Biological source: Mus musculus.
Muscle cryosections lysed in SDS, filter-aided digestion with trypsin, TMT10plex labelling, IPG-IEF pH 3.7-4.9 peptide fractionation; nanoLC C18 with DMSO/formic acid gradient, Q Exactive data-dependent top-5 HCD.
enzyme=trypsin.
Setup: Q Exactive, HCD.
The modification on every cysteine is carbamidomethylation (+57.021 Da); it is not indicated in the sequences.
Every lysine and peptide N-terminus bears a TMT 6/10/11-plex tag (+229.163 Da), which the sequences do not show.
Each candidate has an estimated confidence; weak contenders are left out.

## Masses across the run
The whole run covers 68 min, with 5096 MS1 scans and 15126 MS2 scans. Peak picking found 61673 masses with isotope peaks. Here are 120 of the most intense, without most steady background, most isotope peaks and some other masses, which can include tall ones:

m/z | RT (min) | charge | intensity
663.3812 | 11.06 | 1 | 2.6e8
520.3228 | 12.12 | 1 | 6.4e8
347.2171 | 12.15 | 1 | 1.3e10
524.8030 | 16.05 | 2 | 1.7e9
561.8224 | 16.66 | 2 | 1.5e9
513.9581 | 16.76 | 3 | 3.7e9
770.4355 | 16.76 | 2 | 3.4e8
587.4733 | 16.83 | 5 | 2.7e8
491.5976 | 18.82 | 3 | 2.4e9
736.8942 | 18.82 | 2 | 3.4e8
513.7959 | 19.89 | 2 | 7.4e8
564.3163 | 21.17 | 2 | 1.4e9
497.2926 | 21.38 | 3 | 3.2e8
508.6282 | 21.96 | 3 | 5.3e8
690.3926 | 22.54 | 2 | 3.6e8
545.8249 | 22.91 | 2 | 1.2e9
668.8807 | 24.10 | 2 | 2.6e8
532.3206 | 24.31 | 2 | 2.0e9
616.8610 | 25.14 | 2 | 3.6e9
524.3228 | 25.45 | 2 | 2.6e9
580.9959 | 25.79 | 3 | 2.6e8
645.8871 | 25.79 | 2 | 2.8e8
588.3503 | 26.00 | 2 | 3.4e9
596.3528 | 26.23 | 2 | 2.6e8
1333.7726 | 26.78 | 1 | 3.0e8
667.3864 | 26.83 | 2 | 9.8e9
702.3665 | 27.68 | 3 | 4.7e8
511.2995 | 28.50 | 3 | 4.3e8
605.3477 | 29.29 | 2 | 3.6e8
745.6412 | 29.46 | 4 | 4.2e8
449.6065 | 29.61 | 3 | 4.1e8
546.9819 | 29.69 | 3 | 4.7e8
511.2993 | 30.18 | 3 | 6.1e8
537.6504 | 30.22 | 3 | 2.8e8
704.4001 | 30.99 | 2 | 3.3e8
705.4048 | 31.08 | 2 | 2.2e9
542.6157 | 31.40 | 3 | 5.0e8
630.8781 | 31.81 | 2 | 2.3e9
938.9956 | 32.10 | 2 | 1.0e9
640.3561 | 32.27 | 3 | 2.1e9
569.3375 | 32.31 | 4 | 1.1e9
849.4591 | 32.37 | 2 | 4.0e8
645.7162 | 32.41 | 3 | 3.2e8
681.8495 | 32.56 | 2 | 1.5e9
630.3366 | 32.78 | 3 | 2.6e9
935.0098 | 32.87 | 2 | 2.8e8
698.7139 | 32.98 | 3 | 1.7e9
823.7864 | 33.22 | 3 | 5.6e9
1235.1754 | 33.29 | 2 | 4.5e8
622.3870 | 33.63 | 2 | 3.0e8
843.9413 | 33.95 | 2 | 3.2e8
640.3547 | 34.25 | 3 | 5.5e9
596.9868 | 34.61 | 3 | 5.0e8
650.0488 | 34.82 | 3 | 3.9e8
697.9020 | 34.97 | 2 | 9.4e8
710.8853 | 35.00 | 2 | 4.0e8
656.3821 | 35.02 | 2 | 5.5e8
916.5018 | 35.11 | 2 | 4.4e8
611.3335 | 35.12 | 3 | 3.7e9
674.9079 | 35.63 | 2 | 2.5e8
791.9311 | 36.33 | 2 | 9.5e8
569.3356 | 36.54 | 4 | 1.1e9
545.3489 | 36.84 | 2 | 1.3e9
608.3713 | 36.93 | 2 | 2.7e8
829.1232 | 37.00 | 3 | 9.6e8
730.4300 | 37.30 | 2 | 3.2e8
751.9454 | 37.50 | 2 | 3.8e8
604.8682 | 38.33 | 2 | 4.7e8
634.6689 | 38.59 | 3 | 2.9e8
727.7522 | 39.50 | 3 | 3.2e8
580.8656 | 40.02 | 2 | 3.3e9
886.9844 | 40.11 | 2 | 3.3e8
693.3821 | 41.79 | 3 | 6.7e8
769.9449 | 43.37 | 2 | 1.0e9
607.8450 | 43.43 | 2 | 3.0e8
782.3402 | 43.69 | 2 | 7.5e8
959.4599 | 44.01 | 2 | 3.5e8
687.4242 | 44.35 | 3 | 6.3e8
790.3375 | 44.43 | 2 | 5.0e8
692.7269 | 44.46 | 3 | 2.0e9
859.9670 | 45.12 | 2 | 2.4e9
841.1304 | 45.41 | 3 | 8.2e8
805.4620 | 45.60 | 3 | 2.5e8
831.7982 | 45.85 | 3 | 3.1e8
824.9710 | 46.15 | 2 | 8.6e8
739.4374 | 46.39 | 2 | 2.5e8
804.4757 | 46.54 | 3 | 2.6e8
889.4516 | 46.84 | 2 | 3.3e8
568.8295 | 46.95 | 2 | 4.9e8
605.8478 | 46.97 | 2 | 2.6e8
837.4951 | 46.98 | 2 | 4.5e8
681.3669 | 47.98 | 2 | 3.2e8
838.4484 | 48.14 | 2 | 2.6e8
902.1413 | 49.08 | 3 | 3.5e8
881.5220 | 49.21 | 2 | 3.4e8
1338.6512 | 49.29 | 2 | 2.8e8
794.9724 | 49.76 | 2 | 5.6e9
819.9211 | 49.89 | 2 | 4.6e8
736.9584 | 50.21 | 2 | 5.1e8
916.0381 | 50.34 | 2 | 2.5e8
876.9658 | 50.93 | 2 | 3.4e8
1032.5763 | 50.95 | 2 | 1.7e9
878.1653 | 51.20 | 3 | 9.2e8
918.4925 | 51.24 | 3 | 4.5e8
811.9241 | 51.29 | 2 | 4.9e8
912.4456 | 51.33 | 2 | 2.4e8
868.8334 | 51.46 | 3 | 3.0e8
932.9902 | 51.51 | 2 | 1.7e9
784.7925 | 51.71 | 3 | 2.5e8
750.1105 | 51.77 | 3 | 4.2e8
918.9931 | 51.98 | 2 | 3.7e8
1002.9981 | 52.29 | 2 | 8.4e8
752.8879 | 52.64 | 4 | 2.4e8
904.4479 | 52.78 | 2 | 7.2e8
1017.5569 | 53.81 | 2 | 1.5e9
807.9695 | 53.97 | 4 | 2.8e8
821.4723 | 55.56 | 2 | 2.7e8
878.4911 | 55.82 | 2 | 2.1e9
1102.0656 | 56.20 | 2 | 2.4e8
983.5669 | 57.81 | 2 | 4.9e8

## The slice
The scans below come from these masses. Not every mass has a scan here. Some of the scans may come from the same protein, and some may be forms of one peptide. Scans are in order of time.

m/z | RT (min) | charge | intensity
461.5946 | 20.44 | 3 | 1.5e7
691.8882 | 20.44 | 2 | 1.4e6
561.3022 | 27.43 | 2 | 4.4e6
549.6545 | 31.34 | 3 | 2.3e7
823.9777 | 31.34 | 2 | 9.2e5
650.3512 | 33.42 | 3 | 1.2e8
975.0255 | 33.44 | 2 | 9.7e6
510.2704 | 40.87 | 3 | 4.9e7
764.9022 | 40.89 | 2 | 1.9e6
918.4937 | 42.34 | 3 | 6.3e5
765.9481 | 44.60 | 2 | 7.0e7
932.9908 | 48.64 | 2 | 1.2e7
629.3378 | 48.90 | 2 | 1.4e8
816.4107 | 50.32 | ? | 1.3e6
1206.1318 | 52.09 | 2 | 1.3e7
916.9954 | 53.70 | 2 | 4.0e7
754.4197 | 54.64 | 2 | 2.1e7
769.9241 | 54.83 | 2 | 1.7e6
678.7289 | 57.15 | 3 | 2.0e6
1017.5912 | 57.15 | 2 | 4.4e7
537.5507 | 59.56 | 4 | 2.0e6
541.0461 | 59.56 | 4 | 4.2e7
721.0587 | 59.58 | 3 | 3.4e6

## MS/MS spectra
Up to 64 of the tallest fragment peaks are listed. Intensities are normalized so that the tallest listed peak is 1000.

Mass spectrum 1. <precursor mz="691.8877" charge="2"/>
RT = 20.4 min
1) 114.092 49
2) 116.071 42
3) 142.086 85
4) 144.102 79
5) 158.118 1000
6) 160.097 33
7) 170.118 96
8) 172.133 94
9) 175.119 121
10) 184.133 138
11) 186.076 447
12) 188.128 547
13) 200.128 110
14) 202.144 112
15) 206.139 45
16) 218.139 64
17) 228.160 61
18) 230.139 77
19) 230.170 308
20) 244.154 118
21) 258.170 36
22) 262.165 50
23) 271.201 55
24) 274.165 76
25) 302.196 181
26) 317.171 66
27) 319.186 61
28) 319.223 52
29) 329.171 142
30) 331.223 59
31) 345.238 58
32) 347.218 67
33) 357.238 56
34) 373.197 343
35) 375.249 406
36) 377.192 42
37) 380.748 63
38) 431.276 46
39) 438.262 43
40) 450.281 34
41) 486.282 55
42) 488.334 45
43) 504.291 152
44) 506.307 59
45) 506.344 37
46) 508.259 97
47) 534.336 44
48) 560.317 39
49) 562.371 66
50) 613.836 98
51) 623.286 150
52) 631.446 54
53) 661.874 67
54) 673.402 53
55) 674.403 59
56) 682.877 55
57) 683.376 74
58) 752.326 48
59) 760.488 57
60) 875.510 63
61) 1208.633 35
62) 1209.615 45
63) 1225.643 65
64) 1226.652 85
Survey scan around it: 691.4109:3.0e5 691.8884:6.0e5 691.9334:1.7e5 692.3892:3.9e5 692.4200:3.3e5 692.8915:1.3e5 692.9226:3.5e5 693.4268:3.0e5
Marked peaks: y1 +R = 175.119; y3 +VK = 631.446; y4 +E = 760.488; y4^2+ = 380.748; y5 +D = 875.510; y5^2+ = 438.262; b2 +YD = 508.259; b3 +D = 623.286; b4 +E = 752.326; prec-18^2+ = 682.877; prec-17^2+ = 683.376; cleaved tag = 230.170
Rank 1: YDDEVKR
ID confidence: strong, 90%
Other contenders: none in contention

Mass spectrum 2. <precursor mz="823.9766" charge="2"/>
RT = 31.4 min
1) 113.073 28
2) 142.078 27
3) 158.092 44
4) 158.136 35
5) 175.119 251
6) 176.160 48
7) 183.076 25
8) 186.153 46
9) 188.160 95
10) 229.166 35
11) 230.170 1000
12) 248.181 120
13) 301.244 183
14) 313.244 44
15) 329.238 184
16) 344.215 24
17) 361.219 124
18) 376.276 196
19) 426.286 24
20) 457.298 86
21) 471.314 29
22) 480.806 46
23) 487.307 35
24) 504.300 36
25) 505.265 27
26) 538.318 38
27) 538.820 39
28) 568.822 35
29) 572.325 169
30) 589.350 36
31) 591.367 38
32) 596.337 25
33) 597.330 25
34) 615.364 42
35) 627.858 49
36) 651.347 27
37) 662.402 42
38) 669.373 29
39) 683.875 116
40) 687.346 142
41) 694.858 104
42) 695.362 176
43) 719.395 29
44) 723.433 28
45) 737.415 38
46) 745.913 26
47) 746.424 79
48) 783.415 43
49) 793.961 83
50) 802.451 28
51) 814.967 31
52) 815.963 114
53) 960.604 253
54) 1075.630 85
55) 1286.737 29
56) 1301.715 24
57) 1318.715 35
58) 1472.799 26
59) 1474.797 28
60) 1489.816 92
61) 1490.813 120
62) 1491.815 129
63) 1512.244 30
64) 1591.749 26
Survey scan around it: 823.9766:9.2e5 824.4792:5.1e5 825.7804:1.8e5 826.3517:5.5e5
Marked peaks: y1 +R = 175.119; y3 +SV = 361.219; y6 +IKE = 960.604; y6^2+ = 480.806; y7 +D = 1075.630; y7^2+ = 538.318; y9 +QD = 1318.715; b1 +V = 329.238; b2 +Q = 457.298; b3 +D = 572.325; b4 +D = 687.346; b7 +IKE = 1286.737; y1-17 = 158.092; y9-17^2+ = 651.347; b5-17 = 783.415; a1 = 301.244; prec-18^2+ = 814.967; cleaved tag = 230.170; y7^2+ isotope = 538.820
Rank 1: VQDDIKESVR
ID confidence: very strong, 98%
Other contenders: none in contention

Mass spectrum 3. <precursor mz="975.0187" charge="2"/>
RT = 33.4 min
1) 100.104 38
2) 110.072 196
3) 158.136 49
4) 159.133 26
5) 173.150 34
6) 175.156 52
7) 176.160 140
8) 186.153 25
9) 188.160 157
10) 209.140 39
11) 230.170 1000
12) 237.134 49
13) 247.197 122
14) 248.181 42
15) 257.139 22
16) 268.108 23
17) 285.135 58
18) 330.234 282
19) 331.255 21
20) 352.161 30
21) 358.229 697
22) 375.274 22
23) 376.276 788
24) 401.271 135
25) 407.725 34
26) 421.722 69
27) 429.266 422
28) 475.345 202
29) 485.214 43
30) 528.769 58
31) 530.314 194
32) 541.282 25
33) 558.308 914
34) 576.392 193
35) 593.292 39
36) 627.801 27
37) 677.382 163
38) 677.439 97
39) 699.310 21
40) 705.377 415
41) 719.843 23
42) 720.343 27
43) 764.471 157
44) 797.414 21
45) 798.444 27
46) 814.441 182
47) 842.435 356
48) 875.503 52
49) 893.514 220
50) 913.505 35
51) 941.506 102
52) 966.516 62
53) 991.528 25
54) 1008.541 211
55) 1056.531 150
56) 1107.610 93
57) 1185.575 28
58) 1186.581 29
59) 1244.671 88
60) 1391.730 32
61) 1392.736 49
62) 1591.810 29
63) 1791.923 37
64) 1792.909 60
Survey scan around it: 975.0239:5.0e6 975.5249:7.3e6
Marked peaks: y1 +K = 376.276; y2 +V = 475.345; y3 +T = 576.392; y4 +T = 677.439; y5 +S = 764.471; y6 +E = 893.514; y7 +D = 1008.541; y8 +V = 1107.610; y9 +H = 1244.671; y10 +F = 1391.730; y12 +AE = 1591.810; b1 +Q = 358.229; b2 +A = 429.266; b3 +E = 558.308; b4 +F = 705.377; b5 +H = 842.435; b6 +V = 941.506; b7 +D = 1056.531; b7^2+ = 528.769; b8 +E = 1185.575; b8^2+ = 593.292; y6-18 = 875.503; b3-17 = 541.282; b9-18^2+ = 627.801; a1 = 330.234; a2 = 401.271; a3 = 530.314; a4 = 677.382; a5 = 814.441; a6 = 913.505; prec-17^2+ = 966.516; int. HV-28 = 209.140; int. HV = 237.134; int. FH-28 = 257.139; int. FH = 285.135; int. HVD = 352.161; int. AEFH = 485.214; imm. H = 110.072; cleaved tag = 230.170; b8 isotope = 1186.581; y10 isotope = 1392.736
Rank 1: QAEFHVDESTTVK
ID confidence: very strong, 99%
Other contenders: none in contention

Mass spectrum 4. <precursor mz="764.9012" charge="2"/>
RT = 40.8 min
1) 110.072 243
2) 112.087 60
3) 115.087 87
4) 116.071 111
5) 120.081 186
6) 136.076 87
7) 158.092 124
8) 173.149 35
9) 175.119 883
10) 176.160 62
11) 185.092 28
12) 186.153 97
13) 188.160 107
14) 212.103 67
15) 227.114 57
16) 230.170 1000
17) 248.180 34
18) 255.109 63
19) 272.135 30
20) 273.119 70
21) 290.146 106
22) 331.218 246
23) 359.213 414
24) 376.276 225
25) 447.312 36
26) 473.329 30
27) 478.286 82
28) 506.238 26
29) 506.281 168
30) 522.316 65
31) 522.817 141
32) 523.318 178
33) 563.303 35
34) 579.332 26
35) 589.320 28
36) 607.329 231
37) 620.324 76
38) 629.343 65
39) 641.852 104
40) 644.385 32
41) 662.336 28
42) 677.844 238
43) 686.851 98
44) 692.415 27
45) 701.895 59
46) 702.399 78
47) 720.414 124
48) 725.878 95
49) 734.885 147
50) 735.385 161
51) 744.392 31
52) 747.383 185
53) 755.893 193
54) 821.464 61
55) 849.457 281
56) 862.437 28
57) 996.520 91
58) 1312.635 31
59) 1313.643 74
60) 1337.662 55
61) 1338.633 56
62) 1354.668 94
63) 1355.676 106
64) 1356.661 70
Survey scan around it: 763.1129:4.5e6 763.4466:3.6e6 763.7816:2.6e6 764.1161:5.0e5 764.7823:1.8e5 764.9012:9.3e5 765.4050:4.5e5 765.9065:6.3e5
Marked peaks: y1 +R = 175.119; y2 +D = 290.146; b1 +E = 359.213; b2 +F = 506.281; b3 +T = 607.329; b4 +L = 720.414; b5 +E = 849.457; b6 +F = 996.520; b9^2+ +SRD = 677.844; y1-17 = 158.092; y2-18 = 272.135; y2-17 = 273.119; y5-18 = 662.336; b3-18 = 589.320; b4-18 = 702.399; b9-17 = 1337.662; a1 = 331.218; a2 = 478.286; a3 = 579.332; a4 = 692.415; a5 = 821.464; prec-18^2+ = 755.893; int. FSRD = 506.238; imm. R-17 = 112.087; imm. F = 120.081; cleaved tag = 230.170
Rank 1: EFTLEFSRDR
ID confidence: very strong, 99%
Other contenders: none in contention

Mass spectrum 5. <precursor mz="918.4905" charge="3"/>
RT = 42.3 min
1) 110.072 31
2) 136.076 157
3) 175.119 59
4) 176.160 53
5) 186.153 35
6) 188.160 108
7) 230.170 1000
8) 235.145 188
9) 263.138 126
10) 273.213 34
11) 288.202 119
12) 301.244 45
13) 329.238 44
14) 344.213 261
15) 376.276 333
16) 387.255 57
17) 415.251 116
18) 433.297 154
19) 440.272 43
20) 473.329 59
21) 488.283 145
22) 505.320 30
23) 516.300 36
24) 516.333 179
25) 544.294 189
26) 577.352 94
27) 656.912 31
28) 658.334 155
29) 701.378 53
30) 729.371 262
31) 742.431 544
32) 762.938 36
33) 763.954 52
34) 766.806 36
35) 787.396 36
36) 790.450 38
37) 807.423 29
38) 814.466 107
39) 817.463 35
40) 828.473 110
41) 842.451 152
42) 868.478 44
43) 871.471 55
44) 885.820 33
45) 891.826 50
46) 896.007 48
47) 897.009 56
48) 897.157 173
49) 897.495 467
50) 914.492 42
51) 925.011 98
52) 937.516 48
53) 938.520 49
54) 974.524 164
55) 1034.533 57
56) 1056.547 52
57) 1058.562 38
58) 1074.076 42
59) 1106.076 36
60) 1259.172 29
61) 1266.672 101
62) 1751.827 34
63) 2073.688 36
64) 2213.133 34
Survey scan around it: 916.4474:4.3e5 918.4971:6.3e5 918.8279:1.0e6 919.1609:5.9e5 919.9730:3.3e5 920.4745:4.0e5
Marked peaks: y1 +K = 376.276; y2 +G = 433.297; b1 +N = 344.213; b2 +A = 415.251; b3 +E = 544.294; b4 +N = 658.334; b5 +A = 729.371; b6 +I = 842.451; b8 +E[Methyl]A = 1056.547; b10^2+ +LK = 763.954; b11^2+ +E = 828.473; b13^2+ +YE = 974.524; y3-64 = 516.333; y5-64 = 742.431; y6-64 = 871.471; y7-64 = 1034.533; a2 = 387.255; a3 = 516.300; a5 = 701.378; a6 = 814.466; prec-64^3+ = 897.157; imm. Y = 136.076; cleaved tag = 230.170; prec-64^3+ isotope = 897.495
Rank 1: NAENAIE[Methyl]ALKEYEPEM[Oxidation]GK
ID confidence: moderate, 80%
Other contenders: NAENAIE[Methyl]ALKEYEP[Oxidation]EMGK - very weak, 10%

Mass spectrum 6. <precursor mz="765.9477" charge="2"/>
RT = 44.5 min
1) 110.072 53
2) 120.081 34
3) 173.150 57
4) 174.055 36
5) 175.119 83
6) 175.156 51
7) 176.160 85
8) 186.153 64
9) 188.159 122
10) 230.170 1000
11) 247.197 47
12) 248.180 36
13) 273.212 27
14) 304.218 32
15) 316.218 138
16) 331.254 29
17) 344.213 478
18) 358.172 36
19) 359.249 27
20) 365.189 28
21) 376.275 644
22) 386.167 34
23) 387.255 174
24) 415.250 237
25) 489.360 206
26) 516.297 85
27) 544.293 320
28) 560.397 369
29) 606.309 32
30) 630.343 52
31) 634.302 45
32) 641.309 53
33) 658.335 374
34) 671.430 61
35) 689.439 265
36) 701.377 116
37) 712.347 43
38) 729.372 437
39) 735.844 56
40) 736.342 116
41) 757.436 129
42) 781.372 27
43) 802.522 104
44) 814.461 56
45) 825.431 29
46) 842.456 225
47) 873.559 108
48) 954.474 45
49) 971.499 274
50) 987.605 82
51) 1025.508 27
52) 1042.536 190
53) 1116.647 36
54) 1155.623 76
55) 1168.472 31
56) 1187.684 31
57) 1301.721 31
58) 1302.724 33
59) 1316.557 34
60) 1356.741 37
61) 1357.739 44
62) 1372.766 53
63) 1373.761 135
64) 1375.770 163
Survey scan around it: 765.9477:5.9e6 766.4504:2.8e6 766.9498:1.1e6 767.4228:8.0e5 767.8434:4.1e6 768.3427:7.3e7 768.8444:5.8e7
Marked peaks: y1 +K = 376.275; y2 +L = 489.360; y3 +A = 560.397; y4 +E = 689.439; y5 +I = 802.522; y6 +A = 873.559; y7 +N = 987.605; y8 +E = 1116.647; y9 +A = 1187.684; b1 +N = 344.213; b2 +A = 415.250; b3 +E = 544.293; b4 +N = 658.335; b5 +A = 729.372; b6 +I = 842.456; b7 +E = 971.499; b8 +A = 1042.536; b9 +L = 1155.623; y1-17 = 359.249; y4-18 = 671.430; b4-17 = 641.309; b5-17 = 712.347; b6-17 = 825.431; b7-17 = 954.474; b8-17 = 1025.508; a1 = 316.218; a2 = 387.255; a3 = 516.297; a4 = 630.343; a5 = 701.377; a6 = 814.461; prec-17^2+ = 757.436; int. AENA = 386.167; cleaved tag = 230.170
Rank 1: NAENAIEALK
ID confidence: very strong, 99%
Other contenders: none in contention

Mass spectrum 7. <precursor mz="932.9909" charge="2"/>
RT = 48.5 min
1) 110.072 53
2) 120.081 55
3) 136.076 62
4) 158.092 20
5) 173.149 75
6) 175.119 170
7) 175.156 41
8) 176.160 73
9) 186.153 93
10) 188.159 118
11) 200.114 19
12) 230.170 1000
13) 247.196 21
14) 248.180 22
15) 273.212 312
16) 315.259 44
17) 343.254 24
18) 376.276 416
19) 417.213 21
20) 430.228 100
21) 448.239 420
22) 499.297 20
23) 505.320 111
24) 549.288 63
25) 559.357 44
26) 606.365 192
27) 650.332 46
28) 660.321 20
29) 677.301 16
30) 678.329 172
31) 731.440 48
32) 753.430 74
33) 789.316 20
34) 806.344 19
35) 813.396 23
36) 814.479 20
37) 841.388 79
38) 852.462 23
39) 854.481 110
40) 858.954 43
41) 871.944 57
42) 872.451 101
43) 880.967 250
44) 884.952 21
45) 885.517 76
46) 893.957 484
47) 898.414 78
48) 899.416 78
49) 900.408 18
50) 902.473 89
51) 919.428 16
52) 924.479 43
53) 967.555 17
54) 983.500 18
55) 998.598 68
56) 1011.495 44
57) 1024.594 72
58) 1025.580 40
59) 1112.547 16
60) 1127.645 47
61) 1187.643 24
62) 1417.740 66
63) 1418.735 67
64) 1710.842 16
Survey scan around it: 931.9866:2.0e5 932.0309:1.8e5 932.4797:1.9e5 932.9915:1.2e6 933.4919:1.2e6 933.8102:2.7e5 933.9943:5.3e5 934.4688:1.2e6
Marked peaks: y1 +K = 376.276; y2 +E = 505.320; y3 +T = 606.365; y4 +F = 753.430; y5 +T = 854.481; y6 +L = 967.555; y7 +G = 1024.594; y8 +Y = 1187.643; y10 +TE = 1417.740; b1 +W[Dioxidation] = 448.239; b2 +T = 549.288; b3 +E = 678.329; b4 +Y = 841.388; b5 +G = 898.414; b6 +L = 1011.495; b7 +T = 1112.547; b3-18 = 660.321; a3 = 650.332; a4 = 813.396; a6 = 983.500; prec-17^2+ = 924.479; imm. F = 120.081; imm. Y = 136.076; cleaved tag = 230.170; b5 isotope = 899.416; y10 isotope = 1418.735
Rank 1: W[Dioxidation]TEYGLTFTEK
ID confidence: strong, 90%
Other contenders: none in contention

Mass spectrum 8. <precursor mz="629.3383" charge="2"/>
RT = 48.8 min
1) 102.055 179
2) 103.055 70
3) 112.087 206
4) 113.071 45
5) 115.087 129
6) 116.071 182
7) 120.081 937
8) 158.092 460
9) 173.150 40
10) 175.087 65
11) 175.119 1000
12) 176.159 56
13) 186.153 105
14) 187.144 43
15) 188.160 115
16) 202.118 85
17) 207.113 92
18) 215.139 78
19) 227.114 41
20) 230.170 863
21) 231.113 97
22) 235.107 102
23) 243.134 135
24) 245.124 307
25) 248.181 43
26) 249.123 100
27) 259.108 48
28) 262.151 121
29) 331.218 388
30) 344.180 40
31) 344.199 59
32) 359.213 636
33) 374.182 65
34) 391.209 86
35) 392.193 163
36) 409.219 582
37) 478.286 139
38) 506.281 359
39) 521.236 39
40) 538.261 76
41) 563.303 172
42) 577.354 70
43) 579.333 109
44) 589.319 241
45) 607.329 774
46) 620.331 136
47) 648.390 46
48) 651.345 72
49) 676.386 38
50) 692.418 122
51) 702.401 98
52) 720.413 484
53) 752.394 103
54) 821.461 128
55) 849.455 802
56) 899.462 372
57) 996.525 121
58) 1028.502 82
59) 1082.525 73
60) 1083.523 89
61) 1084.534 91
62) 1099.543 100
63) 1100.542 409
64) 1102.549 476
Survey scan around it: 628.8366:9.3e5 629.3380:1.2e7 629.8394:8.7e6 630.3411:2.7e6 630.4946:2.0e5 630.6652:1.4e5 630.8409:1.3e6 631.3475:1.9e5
Against scan 4, this peptide measures about 271.13 Da lighter. Shared peaks include that scan's b1, b2, b3, b4, b5, b6 and y1.
Marked peaks: y1 +R = 175.119; y2 +S = 262.151; y3 +F = 409.219; y4 +E = 538.261; y5 +L = 651.345; y6 +T = 752.394; y7 +F = 899.462; b1 +E = 359.213; b2 +F = 506.281; b3 +T = 607.329; b4 +L = 720.413; b5 +E = 849.455; b6 +F = 996.525; y1-17 = 158.092; y2-17 = 245.124; y3-18 = 391.209; y3-17 = 392.193; y4-17 = 521.236; b3-18 = 589.319; b4-18 = 702.401; a1 = 331.218; a2 = 478.286; a3 = 579.333; a4 = 692.418; a5 = 821.461; prec-18^2+ = 620.331; int. TL-28 = 187.144; int. FS-28 = 207.113; int. TL = 215.139; int. FT-18 = 231.113; int. FS = 235.107; int. LE = 243.134; int. FT = 249.123; int. TLE = 344.180; imm. E = 102.055; imm. R-17 = 112.087; imm. F = 120.081; cleaved tag = 230.170
Rank 1: EFTLEFSR
ID confidence: very strong, 99%
Other contenders: none in contention

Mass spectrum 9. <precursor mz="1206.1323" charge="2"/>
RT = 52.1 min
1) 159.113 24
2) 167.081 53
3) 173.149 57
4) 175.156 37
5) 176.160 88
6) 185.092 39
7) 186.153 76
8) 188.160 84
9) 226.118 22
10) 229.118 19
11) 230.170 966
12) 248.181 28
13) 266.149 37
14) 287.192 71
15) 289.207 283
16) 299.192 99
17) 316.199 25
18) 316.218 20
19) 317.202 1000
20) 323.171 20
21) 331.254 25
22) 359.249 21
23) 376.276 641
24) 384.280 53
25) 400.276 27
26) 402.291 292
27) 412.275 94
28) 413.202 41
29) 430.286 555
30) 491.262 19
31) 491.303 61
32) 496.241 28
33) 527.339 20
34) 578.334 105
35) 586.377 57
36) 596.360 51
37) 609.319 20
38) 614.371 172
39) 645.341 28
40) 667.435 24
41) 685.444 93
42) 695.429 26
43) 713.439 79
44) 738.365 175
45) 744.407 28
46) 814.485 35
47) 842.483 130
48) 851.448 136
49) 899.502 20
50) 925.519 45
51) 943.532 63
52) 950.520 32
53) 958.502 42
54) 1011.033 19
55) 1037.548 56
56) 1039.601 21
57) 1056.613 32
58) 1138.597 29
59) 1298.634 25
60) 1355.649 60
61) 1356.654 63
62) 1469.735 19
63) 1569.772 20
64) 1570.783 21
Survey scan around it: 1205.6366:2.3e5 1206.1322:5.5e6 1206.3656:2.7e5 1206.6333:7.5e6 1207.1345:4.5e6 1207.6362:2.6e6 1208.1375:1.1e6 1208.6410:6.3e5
Marked peaks: y1 +K = 376.276; y2 +D = 491.303; y3 +S = 578.334; y4 +C = 738.365; y5 +I = 851.448; y6 +V = 950.520; y7 +S = 1037.548; y8 +T = 1138.597; y9 +C = 1298.634; y10 +G = 1355.649; y12 +TL = 1569.772; b1 +S = 317.202; b2 +L = 430.286; b3 +P = 527.339; b4 +S = 614.371; b5 +V = 713.439; b6 +E = 842.483; b7 +T = 943.532; b8 +L = 1056.613; y1-17 = 359.249; b2-18 = 412.275; b4-18 = 596.360; b5-18 = 695.429; b7-18 = 925.519; a1 = 289.207; a2 = 402.291; a4 = 586.377; a5 = 685.444; a6 = 814.485; int. PS-18 = 167.081; int. PS = 185.092; int. VE = 229.118; int. PSVE = 413.202; cleaved tag = 230.170; y10 isotope = 1356.654; y12 isotope = 1570.783
Rank 1: SLPSVETLGCTSVICSDK
ID confidence: very strong, 99%
Other contenders: none in contention

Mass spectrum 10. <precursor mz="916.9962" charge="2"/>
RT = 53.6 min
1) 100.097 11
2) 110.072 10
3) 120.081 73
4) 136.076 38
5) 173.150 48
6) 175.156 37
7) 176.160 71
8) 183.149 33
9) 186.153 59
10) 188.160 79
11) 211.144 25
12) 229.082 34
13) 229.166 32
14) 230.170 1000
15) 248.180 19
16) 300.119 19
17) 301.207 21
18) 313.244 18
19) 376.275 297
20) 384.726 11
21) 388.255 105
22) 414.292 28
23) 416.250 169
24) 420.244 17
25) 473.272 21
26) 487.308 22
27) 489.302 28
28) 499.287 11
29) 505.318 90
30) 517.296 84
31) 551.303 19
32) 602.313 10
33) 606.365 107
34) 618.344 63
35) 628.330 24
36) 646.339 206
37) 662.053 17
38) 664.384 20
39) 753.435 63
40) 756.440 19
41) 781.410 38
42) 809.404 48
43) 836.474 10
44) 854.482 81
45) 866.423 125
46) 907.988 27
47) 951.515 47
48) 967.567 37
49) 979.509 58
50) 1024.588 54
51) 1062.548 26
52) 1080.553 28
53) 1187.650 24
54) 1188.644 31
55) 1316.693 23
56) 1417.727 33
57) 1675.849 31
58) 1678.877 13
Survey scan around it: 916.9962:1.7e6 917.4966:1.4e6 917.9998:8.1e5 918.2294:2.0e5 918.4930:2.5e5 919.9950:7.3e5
Compared with scan 7, the neutral mass is about 31.99 Da lighter. Shared peaks include that scan's y1, y2, y3, y4, y5, y6, y7 and y8. Moved by the same mass: that scan's b1 to 416.250, b2 to 517.296, b3 to 646.339, b4 to 809.404, b5 to 866.423.
Marked peaks: y1 +K = 376.275; y2 +E = 505.318; y3 +T = 606.365; y4 +F = 753.435; y5 +T = 854.482; y6 +L = 967.567; y7 +G = 1024.588; y8 +Y = 1187.650; y9 +E = 1316.693; b1 +W = 416.250; b2 +T = 517.296; b3 +E = 646.339; b4 +Y = 809.404; b5 +G = 866.423; b6 +L = 979.509; b7 +T = 1080.553; y2-18 = 487.308; y5-18 = 836.474; b2-18 = 499.287; b3-18 = 628.330; b7-18 = 1062.548; a1 = 388.255; a2 = 489.302; a3 = 618.344; a4 = 781.410; a6 = 951.515; prec-18^2+ = 907.988; imm. F = 120.081; imm. Y = 136.076; cleaved tag = 230.170; y8 isotope = 1188.644
Rank 1: WTEYGLTFTEK
ID confidence: very strong, 99%
Other contenders: none in contention

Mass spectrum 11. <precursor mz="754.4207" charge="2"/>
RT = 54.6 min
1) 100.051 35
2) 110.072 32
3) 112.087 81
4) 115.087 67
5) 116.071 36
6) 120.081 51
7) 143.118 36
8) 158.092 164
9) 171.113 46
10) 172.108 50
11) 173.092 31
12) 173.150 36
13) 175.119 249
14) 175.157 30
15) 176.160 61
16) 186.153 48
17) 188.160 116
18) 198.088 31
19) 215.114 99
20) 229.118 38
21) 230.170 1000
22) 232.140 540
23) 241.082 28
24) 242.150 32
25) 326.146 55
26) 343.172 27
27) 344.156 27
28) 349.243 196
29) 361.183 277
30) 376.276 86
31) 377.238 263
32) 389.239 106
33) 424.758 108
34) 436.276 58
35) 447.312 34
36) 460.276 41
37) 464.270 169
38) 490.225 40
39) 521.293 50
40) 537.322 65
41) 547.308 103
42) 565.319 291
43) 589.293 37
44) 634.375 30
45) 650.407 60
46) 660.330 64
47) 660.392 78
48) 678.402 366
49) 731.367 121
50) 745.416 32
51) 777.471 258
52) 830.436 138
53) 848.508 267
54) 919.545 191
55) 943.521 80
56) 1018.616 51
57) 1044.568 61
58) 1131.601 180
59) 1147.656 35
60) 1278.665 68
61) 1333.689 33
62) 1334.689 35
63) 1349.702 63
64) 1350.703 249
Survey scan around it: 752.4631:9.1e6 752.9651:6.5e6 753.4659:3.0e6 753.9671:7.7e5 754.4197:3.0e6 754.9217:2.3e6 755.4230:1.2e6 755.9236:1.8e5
Marked peaks: y1 +R = 175.119; y2 +G = 232.140; y3 +E = 361.183; y4 +E = 490.225; y5 +V = 589.293; y6 +A = 660.330; y7 +A = 731.367; y8 +V = 830.436; y9 +I = 943.521; y10 +T = 1044.568; y11 +S = 1131.601; b1 +F = 377.238; b2 +S = 464.270; b3 +T = 565.319; b4 +I = 678.402; b5 +V = 777.471; b6 +A = 848.508; b7 +A = 919.545; b8 +V = 1018.616; b9 +E = 1147.656; y1-17 = 158.092; y2-17 = 215.114; y3-18 = 343.172; y3-17 = 344.156; b3-18 = 547.308; b4-18 = 660.392; a1 = 349.243; a2 = 436.276; a3 = 537.322; a4 = 650.407; prec-18^2+ = 745.416; int. VA-28 = 143.118; int. VA = 171.113; int. VE = 229.118; int. VAA = 242.150; imm. R-17 = 112.087; imm. F = 120.081; cleaved tag = 230.170
Rank 1: FSTIVAAVEEGR
ID confidence: very strong, 99%
Other contenders: none in contention

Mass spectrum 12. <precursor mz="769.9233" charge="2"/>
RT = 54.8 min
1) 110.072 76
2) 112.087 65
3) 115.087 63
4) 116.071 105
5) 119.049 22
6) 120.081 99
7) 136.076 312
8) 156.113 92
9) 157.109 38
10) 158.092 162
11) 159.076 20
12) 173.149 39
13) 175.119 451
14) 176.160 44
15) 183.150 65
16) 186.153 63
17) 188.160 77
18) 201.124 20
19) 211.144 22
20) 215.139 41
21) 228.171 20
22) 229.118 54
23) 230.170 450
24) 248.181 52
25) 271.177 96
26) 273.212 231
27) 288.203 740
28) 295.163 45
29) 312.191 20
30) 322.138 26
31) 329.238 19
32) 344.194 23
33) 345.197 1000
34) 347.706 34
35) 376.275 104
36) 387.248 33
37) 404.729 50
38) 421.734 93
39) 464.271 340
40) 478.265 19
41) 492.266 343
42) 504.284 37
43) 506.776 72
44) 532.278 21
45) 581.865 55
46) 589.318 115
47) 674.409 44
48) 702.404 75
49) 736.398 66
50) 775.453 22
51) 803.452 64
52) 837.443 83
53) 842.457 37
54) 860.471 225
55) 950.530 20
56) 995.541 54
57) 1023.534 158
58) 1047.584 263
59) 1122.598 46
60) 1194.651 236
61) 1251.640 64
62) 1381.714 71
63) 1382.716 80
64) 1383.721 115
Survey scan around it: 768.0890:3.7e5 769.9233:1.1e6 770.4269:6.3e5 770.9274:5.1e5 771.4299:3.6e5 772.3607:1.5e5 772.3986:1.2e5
Marked peaks: y1 +R = 175.119; y2 +L = 288.203; y6 = 736.398; y7 +T = 837.443; y8 +L = 950.530; y9 +P = 1047.584; y10 +F = 1194.651; b1 +D = 345.197; b2 +F = 492.266; b3 +P = 589.318; b4 +L = 702.404; b5 +T = 803.452; b6 +G = 860.471; b7 +Y = 1023.534; b8 +V = 1122.598; b9 +E = 1251.640; y1-18 = 157.109; y1-17 = 158.092; y2-17 = 271.177; b6-18 = 842.457; a2 = 464.271; a4 = 674.409; a5 = 775.453; a7 = 995.541; int. TG = 159.076; int. PL-28 = 183.150; int. VE-28 = 201.124; int. PL = 211.144; int. LT = 215.139; int. VE = 229.118; int. PLT = 312.191; int. TGY = 322.138; int. PLTGY = 532.278; imm. R-17 = 112.087; imm. F = 120.081; imm. Y = 136.076; cleaved tag = 230.170
Rank 1: DFPLTGYVELR
ID confidence: very strong, 99%
Other contenders: none in contention

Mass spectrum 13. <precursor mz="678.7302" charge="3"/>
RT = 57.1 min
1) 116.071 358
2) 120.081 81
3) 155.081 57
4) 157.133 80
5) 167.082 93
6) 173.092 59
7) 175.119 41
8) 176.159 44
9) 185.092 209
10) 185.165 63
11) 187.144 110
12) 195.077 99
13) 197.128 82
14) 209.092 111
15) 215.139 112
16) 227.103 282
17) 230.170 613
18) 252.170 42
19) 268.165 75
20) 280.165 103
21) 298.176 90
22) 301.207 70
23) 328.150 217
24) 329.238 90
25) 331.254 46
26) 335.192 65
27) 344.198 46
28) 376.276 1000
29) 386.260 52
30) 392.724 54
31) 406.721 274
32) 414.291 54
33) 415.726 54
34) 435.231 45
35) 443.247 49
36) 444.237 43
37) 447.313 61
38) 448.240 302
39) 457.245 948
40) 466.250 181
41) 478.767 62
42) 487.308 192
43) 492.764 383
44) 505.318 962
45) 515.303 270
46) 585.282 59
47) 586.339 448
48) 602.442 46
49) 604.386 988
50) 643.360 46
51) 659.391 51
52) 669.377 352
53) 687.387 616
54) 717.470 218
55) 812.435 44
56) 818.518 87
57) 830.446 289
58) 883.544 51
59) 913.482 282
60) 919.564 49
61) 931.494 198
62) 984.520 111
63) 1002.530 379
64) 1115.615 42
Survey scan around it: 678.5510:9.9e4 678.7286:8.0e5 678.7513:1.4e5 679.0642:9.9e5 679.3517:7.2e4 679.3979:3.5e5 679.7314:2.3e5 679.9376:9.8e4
Marked peaks: y1 +K = 376.276; y2 +E = 505.318; y3 +V = 604.386; y4 +L = 717.470; y5 +T = 818.518; y6 +T = 919.564; b1 +V = 329.238; b2 +G = 386.260; b3 +E = 515.303; b4 +A = 586.339; b5 +T = 687.387; b6 +E[Methyl] = 830.446; b7 +T = 931.494; b8 +A = 1002.530; b9 +L = 1115.615; b5-18 = 669.377; b6-18 = 812.435; b7-18 = 913.482; b8-18 = 984.520; a3 = 487.308; a5 = 659.391; int. AT-18 = 155.081; int. AT = 173.092; int. LT-28 = 187.144; int. LT-18 = 197.128; int. LT = 215.139; int. TLVE = 443.247; cleaved tag = 230.170
Rank 1: VGEATE[Methyl]TALTTLVEK
ID confidence: strong, 90%
Other contenders: none in contention

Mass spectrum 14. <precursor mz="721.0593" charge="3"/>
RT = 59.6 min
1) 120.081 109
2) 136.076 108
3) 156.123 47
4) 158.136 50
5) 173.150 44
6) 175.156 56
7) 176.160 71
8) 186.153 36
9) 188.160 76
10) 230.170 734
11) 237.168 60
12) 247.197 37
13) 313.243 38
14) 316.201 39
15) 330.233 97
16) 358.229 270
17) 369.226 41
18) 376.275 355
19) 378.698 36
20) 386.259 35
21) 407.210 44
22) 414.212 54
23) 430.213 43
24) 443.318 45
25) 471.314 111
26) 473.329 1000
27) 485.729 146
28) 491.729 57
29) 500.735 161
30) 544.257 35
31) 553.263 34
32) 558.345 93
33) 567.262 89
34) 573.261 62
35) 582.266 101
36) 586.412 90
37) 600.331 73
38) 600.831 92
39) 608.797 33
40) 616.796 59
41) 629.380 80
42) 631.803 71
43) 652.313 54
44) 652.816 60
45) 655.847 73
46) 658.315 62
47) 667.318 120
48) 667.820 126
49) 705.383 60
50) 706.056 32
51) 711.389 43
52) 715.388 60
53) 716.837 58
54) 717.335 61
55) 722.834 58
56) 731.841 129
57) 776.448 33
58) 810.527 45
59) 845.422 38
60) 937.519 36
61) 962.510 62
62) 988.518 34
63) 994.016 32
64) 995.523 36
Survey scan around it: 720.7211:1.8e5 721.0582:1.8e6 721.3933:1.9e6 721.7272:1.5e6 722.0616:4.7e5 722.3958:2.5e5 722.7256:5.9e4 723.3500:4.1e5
Marked peaks: y1 +K = 376.275; y2 +P = 473.329; y2^2+ = 237.168; y3 +L = 586.412; y6 +AE[Cation:Ca]I = 937.519; y8^2+ +YV = 600.331; b1 +Q = 358.229; b2 +L = 471.314; b3 +S = 558.345; b4 +A = 629.380; b5 +F = 776.448; b7 +GE = 962.510; y9-18^2+ = 655.847; a1 = 330.233; a2 = 443.318; prec-17^3+ = 715.388; imm. F = 120.081; imm. Y = 136.076; cleaved tag = 230.170; y8^2+ isotope = 600.831
Rank 1: QLSAFGEYVAEILPK plus a calcium ion in place of two protons (+37.947 Da), site not determined
ID confidence: strong, 90%
Other contenders: none in contention

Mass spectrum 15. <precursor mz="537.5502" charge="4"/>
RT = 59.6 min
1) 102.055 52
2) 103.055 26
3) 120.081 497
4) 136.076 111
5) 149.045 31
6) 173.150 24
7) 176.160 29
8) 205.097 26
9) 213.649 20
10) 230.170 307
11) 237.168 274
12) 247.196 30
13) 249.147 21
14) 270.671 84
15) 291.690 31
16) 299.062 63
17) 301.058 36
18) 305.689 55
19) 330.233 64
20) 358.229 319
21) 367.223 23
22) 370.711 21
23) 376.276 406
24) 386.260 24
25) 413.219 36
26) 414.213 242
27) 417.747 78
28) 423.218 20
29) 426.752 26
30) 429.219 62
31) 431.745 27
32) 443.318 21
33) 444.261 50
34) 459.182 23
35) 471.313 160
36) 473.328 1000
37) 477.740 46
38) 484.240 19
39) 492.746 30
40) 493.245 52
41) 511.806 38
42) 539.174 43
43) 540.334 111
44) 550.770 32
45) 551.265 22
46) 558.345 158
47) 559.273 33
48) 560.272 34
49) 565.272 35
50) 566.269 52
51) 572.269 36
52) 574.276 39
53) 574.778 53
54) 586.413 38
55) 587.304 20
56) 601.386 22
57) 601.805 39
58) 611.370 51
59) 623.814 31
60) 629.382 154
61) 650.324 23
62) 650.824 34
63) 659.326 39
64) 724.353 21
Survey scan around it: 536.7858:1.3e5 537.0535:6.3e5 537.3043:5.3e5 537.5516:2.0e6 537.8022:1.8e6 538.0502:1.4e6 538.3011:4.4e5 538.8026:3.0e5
Relative to scan 14, the neutral mass is about 13.98 Da lighter. Shared peaks include that scan's b1, b2, b3, b4, y1, y2, y2^2+ and y3.
Marked peaks: y1 +K = 376.276; y2 +P = 473.328; y2^2+ = 237.168; y3 +L = 586.413; y5^2+ +E[Cation:Al]I = 426.752; y7^2+ +VA = 511.806; b1 +Q = 358.229; b2 +L = 471.313; b3 +S = 558.345; b4 +A = 629.382; y5-18^2+ = 417.747; b3-18 = 540.334; b4-18 = 611.370; a1 = 330.233; a2 = 443.318; a4 = 601.386; int. FG = 205.097; imm. E = 102.055; imm. F = 120.081; imm. Y = 136.076; cleaved tag = 230.170
Rank 1: QLSAFGEYVAEILPK + an aluminium ion in place of three protons (+23.958 Da) (site open)
ID confidence: strong, 90%
Other contenders: none in contention

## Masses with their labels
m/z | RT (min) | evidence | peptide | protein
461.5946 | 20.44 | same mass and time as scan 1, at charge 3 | YDDEVKR | Ndufs3
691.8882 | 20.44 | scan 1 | YDDEVKR | Ndufs3
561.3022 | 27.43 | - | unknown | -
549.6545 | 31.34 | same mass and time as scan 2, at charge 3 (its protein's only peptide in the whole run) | VQDDIKESVR | Ecpas (rests on one peptide)
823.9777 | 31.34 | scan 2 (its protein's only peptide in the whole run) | VQDDIKESVR | Ecpas (rests on one peptide)
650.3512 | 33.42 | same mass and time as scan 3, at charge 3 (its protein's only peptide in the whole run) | QAEFHVDESTTVK | Serpina1e (rests on one peptide)
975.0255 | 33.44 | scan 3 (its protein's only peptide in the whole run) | QAEFHVDESTTVK | Serpina1e (rests on one peptide)
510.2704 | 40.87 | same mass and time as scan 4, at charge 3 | EFTLEFSRDR | Atp2a1 (or a close relative)
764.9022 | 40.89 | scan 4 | EFTLEFSRDR | Atp2a1 (or a close relative)
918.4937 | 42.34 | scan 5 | NAENAIE[Methyl]ALKEYEPEM[Oxidation]GK (site uncertain) | Atp2a1 (or a close relative)
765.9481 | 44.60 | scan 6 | NAENAIEALK | Atp2a1 (or a close relative)
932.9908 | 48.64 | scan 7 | W[Dioxidation]TEYGLTFTEK | Vdac1
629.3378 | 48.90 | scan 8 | EFTLEFSR | Atp2a1 (or a close relative)
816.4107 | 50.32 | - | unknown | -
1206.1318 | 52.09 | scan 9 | SLPSVETLGCTSVICSDK | Atp2a1 (or a close relative)
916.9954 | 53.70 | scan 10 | WTEYGLTFTEK | Vdac1
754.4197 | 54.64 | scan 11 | FSTIVAAVEEGR | Atp2a1 (or a close relative)
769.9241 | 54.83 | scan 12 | DFPLTGYVELR | Ndufs3
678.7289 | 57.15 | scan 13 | VGEATE[Methyl]TALTTLVEK | Atp2a1
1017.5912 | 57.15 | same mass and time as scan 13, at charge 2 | VGEATE[Methyl]TALTTLVEK | Atp2a1
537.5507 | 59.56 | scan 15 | QLSAFGEYVAEILPK, carrying an aluminium ion in place of three protons (+23.958 Da) at an undetermined site | Ndufs3
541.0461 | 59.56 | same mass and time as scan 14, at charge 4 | QLSAFGEYVAEILPK with a calcium ion in place of two protons (+37.947 Da) (unlocalised) | Ndufs3
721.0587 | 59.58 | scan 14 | QLSAFGEYVAEILPK plus a calcium ion in place of two protons (+37.947 Da), site not determined | Ndufs3

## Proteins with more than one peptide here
- Scans 1, 12, 14 and 15: 3 peptides of NADH dehydrogenase [ubiquinone] iron-sulfur protein 3, mitochondrial (Ndufs3, Q9DCT2). These scans cover residues 56-70 and 200-217 of its 263 residues.
- Scans 4, 5, 6, 8, 9, 11 and 13: 7 peptides of Sarcoplasmic/endoplasmic reticulum calcium ATPase 1 (Atp2a1, Q8R429). These scans cover residues 111-128, 335-352, 437-451, 482-491 and 740-751 of its 994 residues. 6 of the peptides could also come from a close relative.